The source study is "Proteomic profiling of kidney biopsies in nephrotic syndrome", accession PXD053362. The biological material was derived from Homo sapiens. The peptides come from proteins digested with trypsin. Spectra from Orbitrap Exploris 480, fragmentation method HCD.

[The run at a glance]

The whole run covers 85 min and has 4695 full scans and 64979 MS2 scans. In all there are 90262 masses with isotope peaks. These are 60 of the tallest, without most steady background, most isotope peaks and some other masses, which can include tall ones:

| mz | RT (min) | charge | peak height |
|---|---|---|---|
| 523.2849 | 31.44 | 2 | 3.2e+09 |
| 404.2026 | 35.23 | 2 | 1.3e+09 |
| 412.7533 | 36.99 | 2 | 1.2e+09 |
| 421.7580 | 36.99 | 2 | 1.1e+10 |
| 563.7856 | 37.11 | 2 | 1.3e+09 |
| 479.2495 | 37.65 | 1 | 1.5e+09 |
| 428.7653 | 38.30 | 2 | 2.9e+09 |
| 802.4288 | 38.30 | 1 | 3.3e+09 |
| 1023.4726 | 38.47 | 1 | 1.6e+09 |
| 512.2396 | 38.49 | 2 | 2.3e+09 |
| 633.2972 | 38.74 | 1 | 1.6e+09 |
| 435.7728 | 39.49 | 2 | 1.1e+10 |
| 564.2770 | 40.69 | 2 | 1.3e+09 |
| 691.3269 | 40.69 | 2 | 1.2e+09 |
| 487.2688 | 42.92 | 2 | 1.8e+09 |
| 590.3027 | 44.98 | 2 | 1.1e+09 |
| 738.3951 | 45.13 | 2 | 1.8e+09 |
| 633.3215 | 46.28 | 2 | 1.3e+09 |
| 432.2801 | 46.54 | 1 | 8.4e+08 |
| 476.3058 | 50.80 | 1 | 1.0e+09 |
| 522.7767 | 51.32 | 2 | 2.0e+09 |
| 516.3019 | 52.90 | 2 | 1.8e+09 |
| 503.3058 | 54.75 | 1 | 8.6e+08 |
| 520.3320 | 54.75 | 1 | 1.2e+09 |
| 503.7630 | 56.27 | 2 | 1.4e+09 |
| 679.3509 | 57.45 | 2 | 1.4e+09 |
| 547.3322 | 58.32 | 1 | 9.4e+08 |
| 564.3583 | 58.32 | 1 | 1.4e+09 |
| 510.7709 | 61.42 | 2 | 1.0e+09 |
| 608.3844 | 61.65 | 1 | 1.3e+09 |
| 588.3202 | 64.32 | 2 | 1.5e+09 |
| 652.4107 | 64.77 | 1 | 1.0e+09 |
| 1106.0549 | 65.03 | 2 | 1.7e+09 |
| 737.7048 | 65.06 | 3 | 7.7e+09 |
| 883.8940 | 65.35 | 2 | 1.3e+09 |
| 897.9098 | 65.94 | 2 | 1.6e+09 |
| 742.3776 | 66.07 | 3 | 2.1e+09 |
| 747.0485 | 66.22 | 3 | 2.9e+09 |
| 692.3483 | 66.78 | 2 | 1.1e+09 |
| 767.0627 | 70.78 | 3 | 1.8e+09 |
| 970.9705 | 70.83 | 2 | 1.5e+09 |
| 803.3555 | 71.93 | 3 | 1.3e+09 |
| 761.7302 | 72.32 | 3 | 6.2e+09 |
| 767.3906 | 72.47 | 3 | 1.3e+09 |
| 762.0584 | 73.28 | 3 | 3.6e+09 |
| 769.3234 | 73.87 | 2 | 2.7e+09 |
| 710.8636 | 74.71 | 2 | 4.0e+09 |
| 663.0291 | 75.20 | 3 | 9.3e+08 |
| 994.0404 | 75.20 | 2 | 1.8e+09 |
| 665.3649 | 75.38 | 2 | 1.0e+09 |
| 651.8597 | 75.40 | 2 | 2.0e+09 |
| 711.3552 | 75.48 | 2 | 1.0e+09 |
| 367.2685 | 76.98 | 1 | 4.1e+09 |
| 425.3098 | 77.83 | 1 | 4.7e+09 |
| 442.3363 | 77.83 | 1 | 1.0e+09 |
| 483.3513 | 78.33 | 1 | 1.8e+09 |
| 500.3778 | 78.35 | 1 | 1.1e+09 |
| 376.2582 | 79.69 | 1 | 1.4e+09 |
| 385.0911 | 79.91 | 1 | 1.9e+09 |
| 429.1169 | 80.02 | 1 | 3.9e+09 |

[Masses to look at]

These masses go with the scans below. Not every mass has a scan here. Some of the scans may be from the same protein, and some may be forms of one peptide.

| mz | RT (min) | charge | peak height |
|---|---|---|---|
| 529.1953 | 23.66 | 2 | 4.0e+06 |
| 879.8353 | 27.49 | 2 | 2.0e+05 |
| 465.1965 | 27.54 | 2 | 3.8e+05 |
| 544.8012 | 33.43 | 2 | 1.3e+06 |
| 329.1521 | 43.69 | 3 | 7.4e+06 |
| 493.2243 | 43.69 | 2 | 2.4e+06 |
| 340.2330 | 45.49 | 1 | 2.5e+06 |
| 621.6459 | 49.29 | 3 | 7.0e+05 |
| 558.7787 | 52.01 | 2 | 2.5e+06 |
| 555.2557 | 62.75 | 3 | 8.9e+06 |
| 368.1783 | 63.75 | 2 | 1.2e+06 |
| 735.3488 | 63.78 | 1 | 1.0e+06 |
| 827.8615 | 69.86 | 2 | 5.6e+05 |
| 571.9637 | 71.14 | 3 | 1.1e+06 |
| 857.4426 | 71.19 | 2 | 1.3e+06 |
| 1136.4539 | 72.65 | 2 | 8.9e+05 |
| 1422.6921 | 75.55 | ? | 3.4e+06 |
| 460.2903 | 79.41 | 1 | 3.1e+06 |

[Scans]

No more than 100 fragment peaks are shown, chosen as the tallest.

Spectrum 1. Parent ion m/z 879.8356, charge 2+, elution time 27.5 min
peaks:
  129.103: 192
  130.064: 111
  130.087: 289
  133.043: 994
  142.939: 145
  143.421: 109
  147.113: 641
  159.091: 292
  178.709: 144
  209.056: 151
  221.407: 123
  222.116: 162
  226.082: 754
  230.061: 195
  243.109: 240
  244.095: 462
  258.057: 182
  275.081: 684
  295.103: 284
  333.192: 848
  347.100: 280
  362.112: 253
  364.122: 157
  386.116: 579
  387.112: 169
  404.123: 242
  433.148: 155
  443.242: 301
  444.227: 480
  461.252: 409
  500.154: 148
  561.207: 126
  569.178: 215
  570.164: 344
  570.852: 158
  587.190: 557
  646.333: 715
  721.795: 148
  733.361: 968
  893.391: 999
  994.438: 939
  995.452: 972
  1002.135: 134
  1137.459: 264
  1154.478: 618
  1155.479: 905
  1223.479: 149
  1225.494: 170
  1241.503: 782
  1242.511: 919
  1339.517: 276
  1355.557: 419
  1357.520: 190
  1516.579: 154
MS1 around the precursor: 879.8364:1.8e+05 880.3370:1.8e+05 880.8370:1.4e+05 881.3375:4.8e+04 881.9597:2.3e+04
ID: ENC(cam)NSC(cam)TC(cam)SGQQWK
Conf.: very high
Assignments:
129.103	y1-H2O
130.087	y1-NH3
133.043	imm C(cam)
147.113	y1
159.091	imm W
226.082	b2-H2O
244.095	b2
275.081	int. NC(cam)
333.192	y2
362.112	int. C(cam)NS
386.116	b3-H2O
404.123	b3
433.148	int. C(cam)SGQ
443.242	y3-H2O
444.227	y3-NH3
461.252	y3
500.154	b4-H2O
587.190	b5-H2O
646.333	y5
733.361	y6
893.391	y7
994.438	y8
1137.459	y9-NH3
1154.478	y9
1223.479	y10-H2O
1241.503	y10
1242.511	y10 isotope
1355.557	y11

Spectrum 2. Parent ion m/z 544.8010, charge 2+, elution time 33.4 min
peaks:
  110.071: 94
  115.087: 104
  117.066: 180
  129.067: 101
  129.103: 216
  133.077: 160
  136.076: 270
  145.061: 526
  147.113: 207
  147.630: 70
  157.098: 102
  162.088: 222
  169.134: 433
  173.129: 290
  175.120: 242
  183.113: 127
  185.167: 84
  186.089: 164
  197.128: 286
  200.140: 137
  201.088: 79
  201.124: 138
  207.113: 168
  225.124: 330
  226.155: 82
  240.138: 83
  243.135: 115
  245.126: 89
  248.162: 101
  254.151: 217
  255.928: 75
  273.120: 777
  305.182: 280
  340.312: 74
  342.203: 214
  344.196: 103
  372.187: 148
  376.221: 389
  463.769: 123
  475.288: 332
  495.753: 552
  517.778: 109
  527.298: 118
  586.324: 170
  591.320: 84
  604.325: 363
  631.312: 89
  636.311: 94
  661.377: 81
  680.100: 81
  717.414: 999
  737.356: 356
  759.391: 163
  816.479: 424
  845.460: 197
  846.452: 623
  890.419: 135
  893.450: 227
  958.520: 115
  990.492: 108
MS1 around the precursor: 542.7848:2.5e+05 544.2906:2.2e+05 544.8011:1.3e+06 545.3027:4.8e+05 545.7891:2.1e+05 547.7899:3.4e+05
ID: SGQVLEVAGTK
Conf.: very high
Assignments:
117.066	a2
129.103	y1-H2O
145.061	b2
147.113	y1
245.126	a3
248.162	y2
273.120	b3
305.182	y3
342.203	int. VLE
372.187	b4
376.221	y4
463.769	y9-H2O++
475.288	y5
586.324	y6-H2O
604.325	y6
717.414	y7
816.479	y8

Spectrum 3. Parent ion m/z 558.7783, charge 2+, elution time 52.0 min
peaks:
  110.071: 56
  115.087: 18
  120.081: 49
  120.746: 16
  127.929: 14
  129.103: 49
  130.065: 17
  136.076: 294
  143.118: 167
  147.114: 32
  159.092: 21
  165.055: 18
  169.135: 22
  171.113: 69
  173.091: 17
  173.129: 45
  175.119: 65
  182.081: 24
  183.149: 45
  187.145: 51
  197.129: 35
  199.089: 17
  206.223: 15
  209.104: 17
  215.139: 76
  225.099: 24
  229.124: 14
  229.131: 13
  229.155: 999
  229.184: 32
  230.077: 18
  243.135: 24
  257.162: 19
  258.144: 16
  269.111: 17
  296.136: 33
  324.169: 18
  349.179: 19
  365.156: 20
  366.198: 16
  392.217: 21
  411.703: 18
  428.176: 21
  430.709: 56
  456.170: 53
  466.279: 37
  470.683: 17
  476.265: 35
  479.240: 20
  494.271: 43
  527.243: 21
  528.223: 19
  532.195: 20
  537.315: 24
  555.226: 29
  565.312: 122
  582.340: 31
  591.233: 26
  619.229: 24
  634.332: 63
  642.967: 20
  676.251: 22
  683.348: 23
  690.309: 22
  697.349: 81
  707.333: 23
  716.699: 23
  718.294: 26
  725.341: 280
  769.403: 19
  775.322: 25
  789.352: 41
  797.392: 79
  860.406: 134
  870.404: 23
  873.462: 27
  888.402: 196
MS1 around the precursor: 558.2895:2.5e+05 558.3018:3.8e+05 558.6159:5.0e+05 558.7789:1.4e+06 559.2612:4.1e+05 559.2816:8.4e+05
ID: GLVSHAC(cam)YPL
Conf.: high
Assignments:
110.071	imm H
136.076	imm Y
143.118	a2
171.113	b2
209.104	int. HA
225.099	int. SH
229.155	y2
296.136	int. SHA
324.169	int. VSH
392.217	y3
466.279	a5
476.265	b5-H2O
494.271	b5
532.195	int. HAC(cam)Y
537.315	a6
565.312	b6
697.349	a7
707.333	b7-H2O
725.341	b7
860.406	a8
870.404	b8-H2O
888.402	b8

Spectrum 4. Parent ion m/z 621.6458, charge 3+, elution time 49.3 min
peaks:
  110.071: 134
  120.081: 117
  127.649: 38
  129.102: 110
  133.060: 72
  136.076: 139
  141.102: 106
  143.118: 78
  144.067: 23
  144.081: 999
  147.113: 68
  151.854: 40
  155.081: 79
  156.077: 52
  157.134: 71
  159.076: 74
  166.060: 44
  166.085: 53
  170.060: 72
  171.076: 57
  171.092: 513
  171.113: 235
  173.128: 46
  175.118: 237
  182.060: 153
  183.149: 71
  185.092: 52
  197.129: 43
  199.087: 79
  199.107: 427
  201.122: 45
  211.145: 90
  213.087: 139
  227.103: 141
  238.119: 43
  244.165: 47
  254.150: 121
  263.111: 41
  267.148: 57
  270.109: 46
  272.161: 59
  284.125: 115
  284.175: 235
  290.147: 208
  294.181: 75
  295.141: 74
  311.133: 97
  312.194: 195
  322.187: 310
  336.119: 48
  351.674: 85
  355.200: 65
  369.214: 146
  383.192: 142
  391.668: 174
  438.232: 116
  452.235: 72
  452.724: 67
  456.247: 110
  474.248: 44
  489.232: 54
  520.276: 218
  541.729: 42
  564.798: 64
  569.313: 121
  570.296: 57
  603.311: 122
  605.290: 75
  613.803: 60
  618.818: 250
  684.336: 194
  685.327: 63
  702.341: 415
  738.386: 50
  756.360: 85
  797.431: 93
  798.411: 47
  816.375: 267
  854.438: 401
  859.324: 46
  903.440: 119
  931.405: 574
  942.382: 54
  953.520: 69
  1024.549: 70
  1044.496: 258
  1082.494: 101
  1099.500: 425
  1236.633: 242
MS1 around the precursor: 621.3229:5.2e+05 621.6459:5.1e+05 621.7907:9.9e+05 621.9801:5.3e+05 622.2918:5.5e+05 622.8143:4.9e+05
ID: LGTEPEPDAVGLDSGHIR
Conf.: very high
Assignments:
110.071	imm H
143.118	a2
171.113	b2
175.118	y1
244.165	a3
254.150	b3-H2O
272.161	b3
284.125	int. PDA
383.192	b4-H2O
569.313	y5
570.296	y11++
618.818	y12++
684.336	y6
797.431	y7
854.438	y8
953.520	y9
1024.549	y10
1236.633	y12

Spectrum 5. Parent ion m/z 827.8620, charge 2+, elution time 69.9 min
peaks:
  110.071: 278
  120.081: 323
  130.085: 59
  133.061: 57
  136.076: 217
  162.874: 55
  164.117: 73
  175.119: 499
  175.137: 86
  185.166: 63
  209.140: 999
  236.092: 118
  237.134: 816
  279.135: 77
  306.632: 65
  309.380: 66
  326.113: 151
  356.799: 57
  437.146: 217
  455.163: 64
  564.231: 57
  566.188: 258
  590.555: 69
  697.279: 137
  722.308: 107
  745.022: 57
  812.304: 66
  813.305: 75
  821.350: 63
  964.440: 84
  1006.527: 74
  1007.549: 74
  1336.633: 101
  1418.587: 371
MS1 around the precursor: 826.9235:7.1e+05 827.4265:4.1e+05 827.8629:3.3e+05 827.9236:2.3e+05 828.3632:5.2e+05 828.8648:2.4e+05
ID: HVPGASFFDIEEC(triox)R
Conf.: low
Assignments:
110.071	imm H
120.081	imm F
175.119	y1
209.140	a2
237.134	b2
326.113	y2
437.146	y3-H2O
455.163	y3
566.188	y4-H2O
697.279	y5
812.304	y6
1418.587	y12

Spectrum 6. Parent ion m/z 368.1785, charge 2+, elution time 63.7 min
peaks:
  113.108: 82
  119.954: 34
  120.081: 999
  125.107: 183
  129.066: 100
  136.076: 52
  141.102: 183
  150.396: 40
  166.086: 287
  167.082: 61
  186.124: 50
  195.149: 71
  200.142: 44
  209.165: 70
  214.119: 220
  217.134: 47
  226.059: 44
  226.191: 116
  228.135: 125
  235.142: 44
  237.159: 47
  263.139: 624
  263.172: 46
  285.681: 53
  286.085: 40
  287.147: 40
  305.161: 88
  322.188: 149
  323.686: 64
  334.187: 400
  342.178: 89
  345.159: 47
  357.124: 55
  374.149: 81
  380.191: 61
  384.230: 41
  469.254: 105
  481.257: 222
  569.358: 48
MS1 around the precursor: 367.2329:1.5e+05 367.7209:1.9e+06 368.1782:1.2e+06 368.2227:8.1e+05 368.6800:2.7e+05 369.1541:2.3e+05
ID: GAVNMPF
Conf.: high
Assignments:
120.081	imm F
129.066	b2
166.086	y1
186.124	int. VN-CO
200.142	a3
214.119	int. VN
228.135	b3
263.139	y2
342.178	b4
345.159	int. VNM

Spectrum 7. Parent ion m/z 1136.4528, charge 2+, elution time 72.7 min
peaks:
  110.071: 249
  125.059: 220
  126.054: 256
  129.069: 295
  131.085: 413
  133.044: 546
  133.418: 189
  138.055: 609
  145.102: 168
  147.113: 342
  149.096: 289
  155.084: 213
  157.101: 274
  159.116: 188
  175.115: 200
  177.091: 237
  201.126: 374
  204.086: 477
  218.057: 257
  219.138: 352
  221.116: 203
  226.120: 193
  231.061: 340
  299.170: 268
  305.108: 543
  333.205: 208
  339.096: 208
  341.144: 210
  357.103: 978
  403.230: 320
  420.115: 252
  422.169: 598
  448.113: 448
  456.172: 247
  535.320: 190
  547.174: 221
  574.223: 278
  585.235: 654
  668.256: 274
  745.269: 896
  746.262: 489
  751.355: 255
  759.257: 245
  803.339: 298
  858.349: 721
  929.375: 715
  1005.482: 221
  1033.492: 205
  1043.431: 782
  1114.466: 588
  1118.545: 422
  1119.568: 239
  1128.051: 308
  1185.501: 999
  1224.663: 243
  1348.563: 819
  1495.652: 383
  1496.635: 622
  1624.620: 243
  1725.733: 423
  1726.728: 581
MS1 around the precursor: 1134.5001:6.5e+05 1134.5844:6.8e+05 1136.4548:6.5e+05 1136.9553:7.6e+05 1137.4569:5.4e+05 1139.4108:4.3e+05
ID: DDGC(cam)VTEFYAANALC(cam)YC(cam)DK
Conf.: very high
Assignments:
133.044	imm C(cam)
147.113	y1
231.061	b2
299.170	int. NAL
420.115	a4
422.169	y3
448.113	b4
547.174	b5
585.235	y4
745.269	y5
759.257	b7-H2O
858.349	y6
929.375	y7
1043.431	y8
1114.466	y9
1185.501	y10
1348.563	y11
1495.652	y12
1725.733	y14
1726.728	y14 isotope

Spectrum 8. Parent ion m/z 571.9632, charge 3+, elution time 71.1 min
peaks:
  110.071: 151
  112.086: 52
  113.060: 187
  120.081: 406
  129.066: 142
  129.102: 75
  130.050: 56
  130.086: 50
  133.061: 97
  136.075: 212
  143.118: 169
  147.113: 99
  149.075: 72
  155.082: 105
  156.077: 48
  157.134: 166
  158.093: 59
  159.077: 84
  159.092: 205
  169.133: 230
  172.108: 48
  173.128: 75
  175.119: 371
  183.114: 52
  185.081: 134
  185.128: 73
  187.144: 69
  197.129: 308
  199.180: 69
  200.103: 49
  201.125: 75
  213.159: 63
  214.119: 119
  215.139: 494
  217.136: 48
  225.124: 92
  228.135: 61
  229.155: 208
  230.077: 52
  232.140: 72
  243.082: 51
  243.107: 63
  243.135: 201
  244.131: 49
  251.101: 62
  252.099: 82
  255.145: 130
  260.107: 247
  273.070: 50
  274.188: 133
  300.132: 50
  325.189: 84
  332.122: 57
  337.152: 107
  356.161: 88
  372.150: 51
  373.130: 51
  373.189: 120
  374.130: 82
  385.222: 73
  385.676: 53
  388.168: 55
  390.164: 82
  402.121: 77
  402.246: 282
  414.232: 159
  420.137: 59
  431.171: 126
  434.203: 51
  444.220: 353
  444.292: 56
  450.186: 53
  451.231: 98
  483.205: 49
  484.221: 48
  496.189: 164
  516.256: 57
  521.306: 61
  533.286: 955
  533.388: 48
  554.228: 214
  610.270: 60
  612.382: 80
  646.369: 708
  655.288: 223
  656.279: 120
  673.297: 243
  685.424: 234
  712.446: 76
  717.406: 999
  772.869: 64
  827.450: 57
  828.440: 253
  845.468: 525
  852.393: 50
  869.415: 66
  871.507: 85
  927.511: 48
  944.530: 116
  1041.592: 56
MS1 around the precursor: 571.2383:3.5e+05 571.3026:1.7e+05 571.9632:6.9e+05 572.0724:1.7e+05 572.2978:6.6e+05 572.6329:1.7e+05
ID: EIMQNGPVQAIMQVR
Conf.: very high
Assignments:
112.086	imm R-NH3
155.082	int. GP
157.134	int. AI-CO
158.093	y1-NH3
169.133	int. PV-CO
172.108	int. QA-CO
175.119	y1
185.128	int. AI
197.129	int. PV
200.103	int. QA
215.139	a2
225.124	b2-H2O
228.135	int. VQ
243.107	int. QN
243.135	b2
260.107	int. MQ
274.188	y2
300.132	int. QNG
325.189	int. PVQ
356.161	b3-H2O
373.189	int. IMQ
385.222	y3-NH3
402.246	y3
431.171	int. MQNG
484.221	b4-H2O
516.256	y4-NH3
521.306	y9++
533.286	y4
646.369	y5
655.288	b6-H2O
656.279	b6-NH3
673.297	b6
717.406	y6
828.440	y7-NH3
845.468	y7
852.393	b8-NH3
869.415	b8
927.511	y8-NH3
944.530	y8
1041.592	y9

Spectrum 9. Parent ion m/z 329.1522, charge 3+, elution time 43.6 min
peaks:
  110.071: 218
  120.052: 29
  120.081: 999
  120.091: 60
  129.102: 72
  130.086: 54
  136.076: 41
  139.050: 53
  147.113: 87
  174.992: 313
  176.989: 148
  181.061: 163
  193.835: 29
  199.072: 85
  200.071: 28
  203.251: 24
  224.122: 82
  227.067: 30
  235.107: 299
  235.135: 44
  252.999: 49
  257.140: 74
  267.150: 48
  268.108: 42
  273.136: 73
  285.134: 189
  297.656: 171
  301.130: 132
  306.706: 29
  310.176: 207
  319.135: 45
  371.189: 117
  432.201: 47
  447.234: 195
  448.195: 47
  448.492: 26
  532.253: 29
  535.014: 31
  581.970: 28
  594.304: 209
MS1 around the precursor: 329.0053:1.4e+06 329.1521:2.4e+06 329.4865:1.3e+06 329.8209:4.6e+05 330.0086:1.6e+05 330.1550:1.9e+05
ID: EDFFHYK
Conf.: very high
Assignments:
110.071	imm H
120.081	imm F
129.102	y1-H2O
130.086	y1-NH3
136.076	imm Y
147.113	y1
224.122	y3++
227.067	b2-H2O
257.140	int. FH-CO
273.136	int. HY-CO
285.134	int. FH
297.656	y4++
301.130	int. HY
310.176	y2
371.189	y5++
432.201	int. FFH
447.234	y3
448.195	int. FHY
594.304	y4

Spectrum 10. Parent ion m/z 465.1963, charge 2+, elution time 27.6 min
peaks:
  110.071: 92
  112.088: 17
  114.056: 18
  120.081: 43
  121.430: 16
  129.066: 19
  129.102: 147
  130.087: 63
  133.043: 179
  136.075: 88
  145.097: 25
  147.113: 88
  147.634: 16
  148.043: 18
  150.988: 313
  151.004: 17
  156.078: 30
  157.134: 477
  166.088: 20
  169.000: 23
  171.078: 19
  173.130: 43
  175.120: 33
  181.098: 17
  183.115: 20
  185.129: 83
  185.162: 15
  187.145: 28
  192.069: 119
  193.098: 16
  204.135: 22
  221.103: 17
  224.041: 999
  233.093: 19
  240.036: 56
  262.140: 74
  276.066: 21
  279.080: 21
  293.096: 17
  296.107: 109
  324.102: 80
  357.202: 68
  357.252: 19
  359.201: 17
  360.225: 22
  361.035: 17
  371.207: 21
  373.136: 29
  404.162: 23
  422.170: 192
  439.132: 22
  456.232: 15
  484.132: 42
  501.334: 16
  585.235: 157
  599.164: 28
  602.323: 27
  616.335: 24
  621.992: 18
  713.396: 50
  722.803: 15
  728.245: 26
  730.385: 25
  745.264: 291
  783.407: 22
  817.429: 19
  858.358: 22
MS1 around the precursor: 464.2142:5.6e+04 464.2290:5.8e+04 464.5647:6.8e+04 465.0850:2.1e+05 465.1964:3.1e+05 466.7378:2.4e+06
Against scan 7, the neutral mass is about 1342.51 Da lighter. Recurring here: scan 7's y1, y3, y4, y5 and y6.
ID: ALC(cam)YC(cam)DK
Conf.: very high
Assignments:
129.102	y1-H2O
130.087	y1-NH3
133.043	imm C(cam)
136.075	imm Y
147.113	y1
157.134	a2
185.129	b2
262.140	y2
373.136	y5++
404.162	y3-H2O
422.170	y3
439.132	int. YC(cam)D
484.132	int. C(cam)YC(cam)
585.235	y4
599.164	int. C(cam)YC(cam)D
728.245	y5-NH3
745.264	y5
858.358	y6

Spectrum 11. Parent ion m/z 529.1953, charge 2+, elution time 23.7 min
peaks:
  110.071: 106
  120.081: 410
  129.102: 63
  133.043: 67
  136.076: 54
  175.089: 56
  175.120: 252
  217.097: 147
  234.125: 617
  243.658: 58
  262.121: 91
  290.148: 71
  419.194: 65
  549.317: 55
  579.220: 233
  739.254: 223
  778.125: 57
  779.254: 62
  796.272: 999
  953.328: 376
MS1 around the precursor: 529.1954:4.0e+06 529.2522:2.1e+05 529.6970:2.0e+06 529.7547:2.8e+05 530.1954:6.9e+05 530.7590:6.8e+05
ID: NFGC(cam)C(cam)EDR
Conf.: very high
Assignments:
120.081	imm F
133.043	imm C(cam)
175.120	y1
234.125	a2
262.121	b2
290.148	y2
419.194	y3
579.220	y4
739.254	y5
779.254	y6-NH3
796.272	y6

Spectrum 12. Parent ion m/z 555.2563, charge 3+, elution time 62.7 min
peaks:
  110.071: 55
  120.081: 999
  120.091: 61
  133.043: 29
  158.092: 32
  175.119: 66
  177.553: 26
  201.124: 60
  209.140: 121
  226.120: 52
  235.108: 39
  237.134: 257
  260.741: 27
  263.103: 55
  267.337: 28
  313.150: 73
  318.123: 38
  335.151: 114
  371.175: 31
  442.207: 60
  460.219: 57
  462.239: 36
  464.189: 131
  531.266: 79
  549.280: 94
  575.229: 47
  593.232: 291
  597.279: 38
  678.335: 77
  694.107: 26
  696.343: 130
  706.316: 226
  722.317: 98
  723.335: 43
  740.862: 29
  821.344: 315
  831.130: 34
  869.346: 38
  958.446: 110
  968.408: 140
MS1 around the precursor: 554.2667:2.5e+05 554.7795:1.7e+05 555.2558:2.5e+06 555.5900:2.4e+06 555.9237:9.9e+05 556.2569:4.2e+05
ID: HVPGASFFDIEEC(cam)R
Conf.: very high
Assignments:
110.071	imm H
120.081	imm F
133.043	imm C(cam)
158.092	y1-NH3
175.119	y1
209.140	a2
226.120	int. PGA
235.108	int. SF
237.134	b2
263.103	int. FD
313.150	int. PGAS
318.123	y2-NH3
335.151	y2
460.219	int. PGASF
462.239	b5
464.189	y3
531.266	b6-H2O
549.280	b6
575.229	y4-H2O
593.232	y4
678.335	b7-H2O
696.343	b7
706.316	y5
821.344	y6
958.446	b9
968.408	y7

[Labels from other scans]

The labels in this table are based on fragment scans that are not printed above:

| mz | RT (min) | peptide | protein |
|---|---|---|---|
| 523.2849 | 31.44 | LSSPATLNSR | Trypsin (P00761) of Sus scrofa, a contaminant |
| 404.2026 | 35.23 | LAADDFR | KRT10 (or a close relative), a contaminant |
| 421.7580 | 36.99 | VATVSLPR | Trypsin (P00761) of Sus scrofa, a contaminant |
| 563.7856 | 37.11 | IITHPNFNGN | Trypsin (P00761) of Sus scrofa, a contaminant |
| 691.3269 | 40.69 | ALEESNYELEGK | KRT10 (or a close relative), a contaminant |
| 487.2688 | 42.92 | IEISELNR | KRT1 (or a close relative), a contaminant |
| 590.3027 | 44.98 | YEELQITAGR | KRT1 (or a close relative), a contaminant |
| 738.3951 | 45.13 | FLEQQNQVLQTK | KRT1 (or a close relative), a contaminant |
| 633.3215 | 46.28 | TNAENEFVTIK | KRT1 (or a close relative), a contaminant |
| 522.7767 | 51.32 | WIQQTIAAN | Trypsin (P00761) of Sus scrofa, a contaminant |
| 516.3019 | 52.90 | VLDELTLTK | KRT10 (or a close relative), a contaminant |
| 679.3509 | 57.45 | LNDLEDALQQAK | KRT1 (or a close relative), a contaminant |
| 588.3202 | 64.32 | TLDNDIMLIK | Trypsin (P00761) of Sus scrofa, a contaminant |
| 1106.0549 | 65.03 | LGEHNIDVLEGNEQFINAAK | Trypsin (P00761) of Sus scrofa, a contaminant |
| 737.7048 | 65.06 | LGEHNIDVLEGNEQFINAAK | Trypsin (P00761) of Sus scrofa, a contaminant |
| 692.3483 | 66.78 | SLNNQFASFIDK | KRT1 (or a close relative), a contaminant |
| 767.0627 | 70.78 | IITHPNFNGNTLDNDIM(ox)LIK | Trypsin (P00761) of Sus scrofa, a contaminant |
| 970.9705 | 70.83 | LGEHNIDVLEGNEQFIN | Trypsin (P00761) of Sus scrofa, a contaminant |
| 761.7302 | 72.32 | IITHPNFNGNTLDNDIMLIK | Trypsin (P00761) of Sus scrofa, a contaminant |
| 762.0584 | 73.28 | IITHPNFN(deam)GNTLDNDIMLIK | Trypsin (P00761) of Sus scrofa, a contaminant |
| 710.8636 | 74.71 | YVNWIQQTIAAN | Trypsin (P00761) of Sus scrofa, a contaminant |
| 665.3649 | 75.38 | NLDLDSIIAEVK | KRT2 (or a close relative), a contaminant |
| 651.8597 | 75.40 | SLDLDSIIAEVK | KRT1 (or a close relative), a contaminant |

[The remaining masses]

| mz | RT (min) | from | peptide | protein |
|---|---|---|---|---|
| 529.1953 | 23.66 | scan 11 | NFGC(cam)C(cam)EDR | TINAG |
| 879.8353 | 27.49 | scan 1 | ENC(cam)NSC(cam)TC(cam)SGQQWK | TINAG |
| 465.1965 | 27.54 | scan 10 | ALC(cam)YC(cam)DK | TINAG |
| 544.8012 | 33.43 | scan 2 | SGQVLEVAGTK | ATP6V1B1 |
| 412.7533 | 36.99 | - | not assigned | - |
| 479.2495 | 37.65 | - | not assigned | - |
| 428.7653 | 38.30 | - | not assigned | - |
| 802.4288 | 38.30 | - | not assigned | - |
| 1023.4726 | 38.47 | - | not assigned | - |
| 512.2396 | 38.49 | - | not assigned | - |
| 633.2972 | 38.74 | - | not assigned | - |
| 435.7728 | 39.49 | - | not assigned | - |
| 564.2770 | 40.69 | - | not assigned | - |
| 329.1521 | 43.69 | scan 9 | EDFFHYK | TINAG |
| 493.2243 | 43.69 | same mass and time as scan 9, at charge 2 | EDFFHYK | TINAG |
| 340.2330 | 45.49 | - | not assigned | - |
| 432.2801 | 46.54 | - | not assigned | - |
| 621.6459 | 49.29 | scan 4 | LGTEPEPDAVGLDSGHIR | TST |
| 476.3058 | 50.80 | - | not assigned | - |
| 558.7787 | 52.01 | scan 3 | GLVSHAC(cam)YPL | TINAG |
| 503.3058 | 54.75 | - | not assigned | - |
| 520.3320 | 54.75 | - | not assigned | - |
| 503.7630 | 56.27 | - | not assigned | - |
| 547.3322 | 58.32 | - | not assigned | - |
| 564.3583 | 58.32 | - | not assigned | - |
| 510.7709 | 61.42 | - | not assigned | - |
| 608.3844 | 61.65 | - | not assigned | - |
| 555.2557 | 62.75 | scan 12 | HVPGASFFDIEEC(cam)R | TST |
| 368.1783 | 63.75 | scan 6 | GAVNMPF | TST |
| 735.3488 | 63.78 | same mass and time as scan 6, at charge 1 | GAVNMPF | TST |
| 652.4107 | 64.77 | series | probably an ethoxylated polymer, in a series 44.026 Da apart in neutral mass | - |
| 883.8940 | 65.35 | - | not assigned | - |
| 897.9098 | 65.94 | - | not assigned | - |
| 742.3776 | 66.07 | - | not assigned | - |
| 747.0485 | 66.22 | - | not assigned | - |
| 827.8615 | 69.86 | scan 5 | HVPGASFFDIEEC(triox)R (only a guess) | TST, if the peptide is right |
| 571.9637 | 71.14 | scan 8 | EIMQNGPVQAIMQVR | TINAG |
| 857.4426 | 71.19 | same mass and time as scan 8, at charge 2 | EIMQNGPVQAIMQVR | TINAG |
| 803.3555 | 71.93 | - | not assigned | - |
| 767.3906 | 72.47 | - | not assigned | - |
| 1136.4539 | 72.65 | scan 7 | DDGC(cam)VTEFYAANALC(cam)YC(cam)DK | TINAG |
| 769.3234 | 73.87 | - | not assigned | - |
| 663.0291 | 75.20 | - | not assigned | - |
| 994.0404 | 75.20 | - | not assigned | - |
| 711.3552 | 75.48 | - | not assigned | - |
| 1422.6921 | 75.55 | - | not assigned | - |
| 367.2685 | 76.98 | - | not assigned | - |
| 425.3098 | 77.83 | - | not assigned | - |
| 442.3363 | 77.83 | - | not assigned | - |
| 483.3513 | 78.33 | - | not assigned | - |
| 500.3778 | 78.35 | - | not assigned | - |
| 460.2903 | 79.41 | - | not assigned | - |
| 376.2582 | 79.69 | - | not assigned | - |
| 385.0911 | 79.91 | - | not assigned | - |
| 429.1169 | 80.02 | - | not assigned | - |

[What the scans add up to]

- Scans 1, 3, 7, 8, 9, 10 and 11: 7 peptides of Tubulointerstitial nephritis antigen (TINAG, Q9UJW2). These scans cover residues 59-85, 135-148, 300-309 and 367-388 of its 476 residues.
- Scans 4, 6 and 12: 3 peptides of Thiosulfate sulfurtransferase (TST, Q16762). These scans cover residues 52-65 and 189-213 of its 297 residues. Scan 5 may belong here too.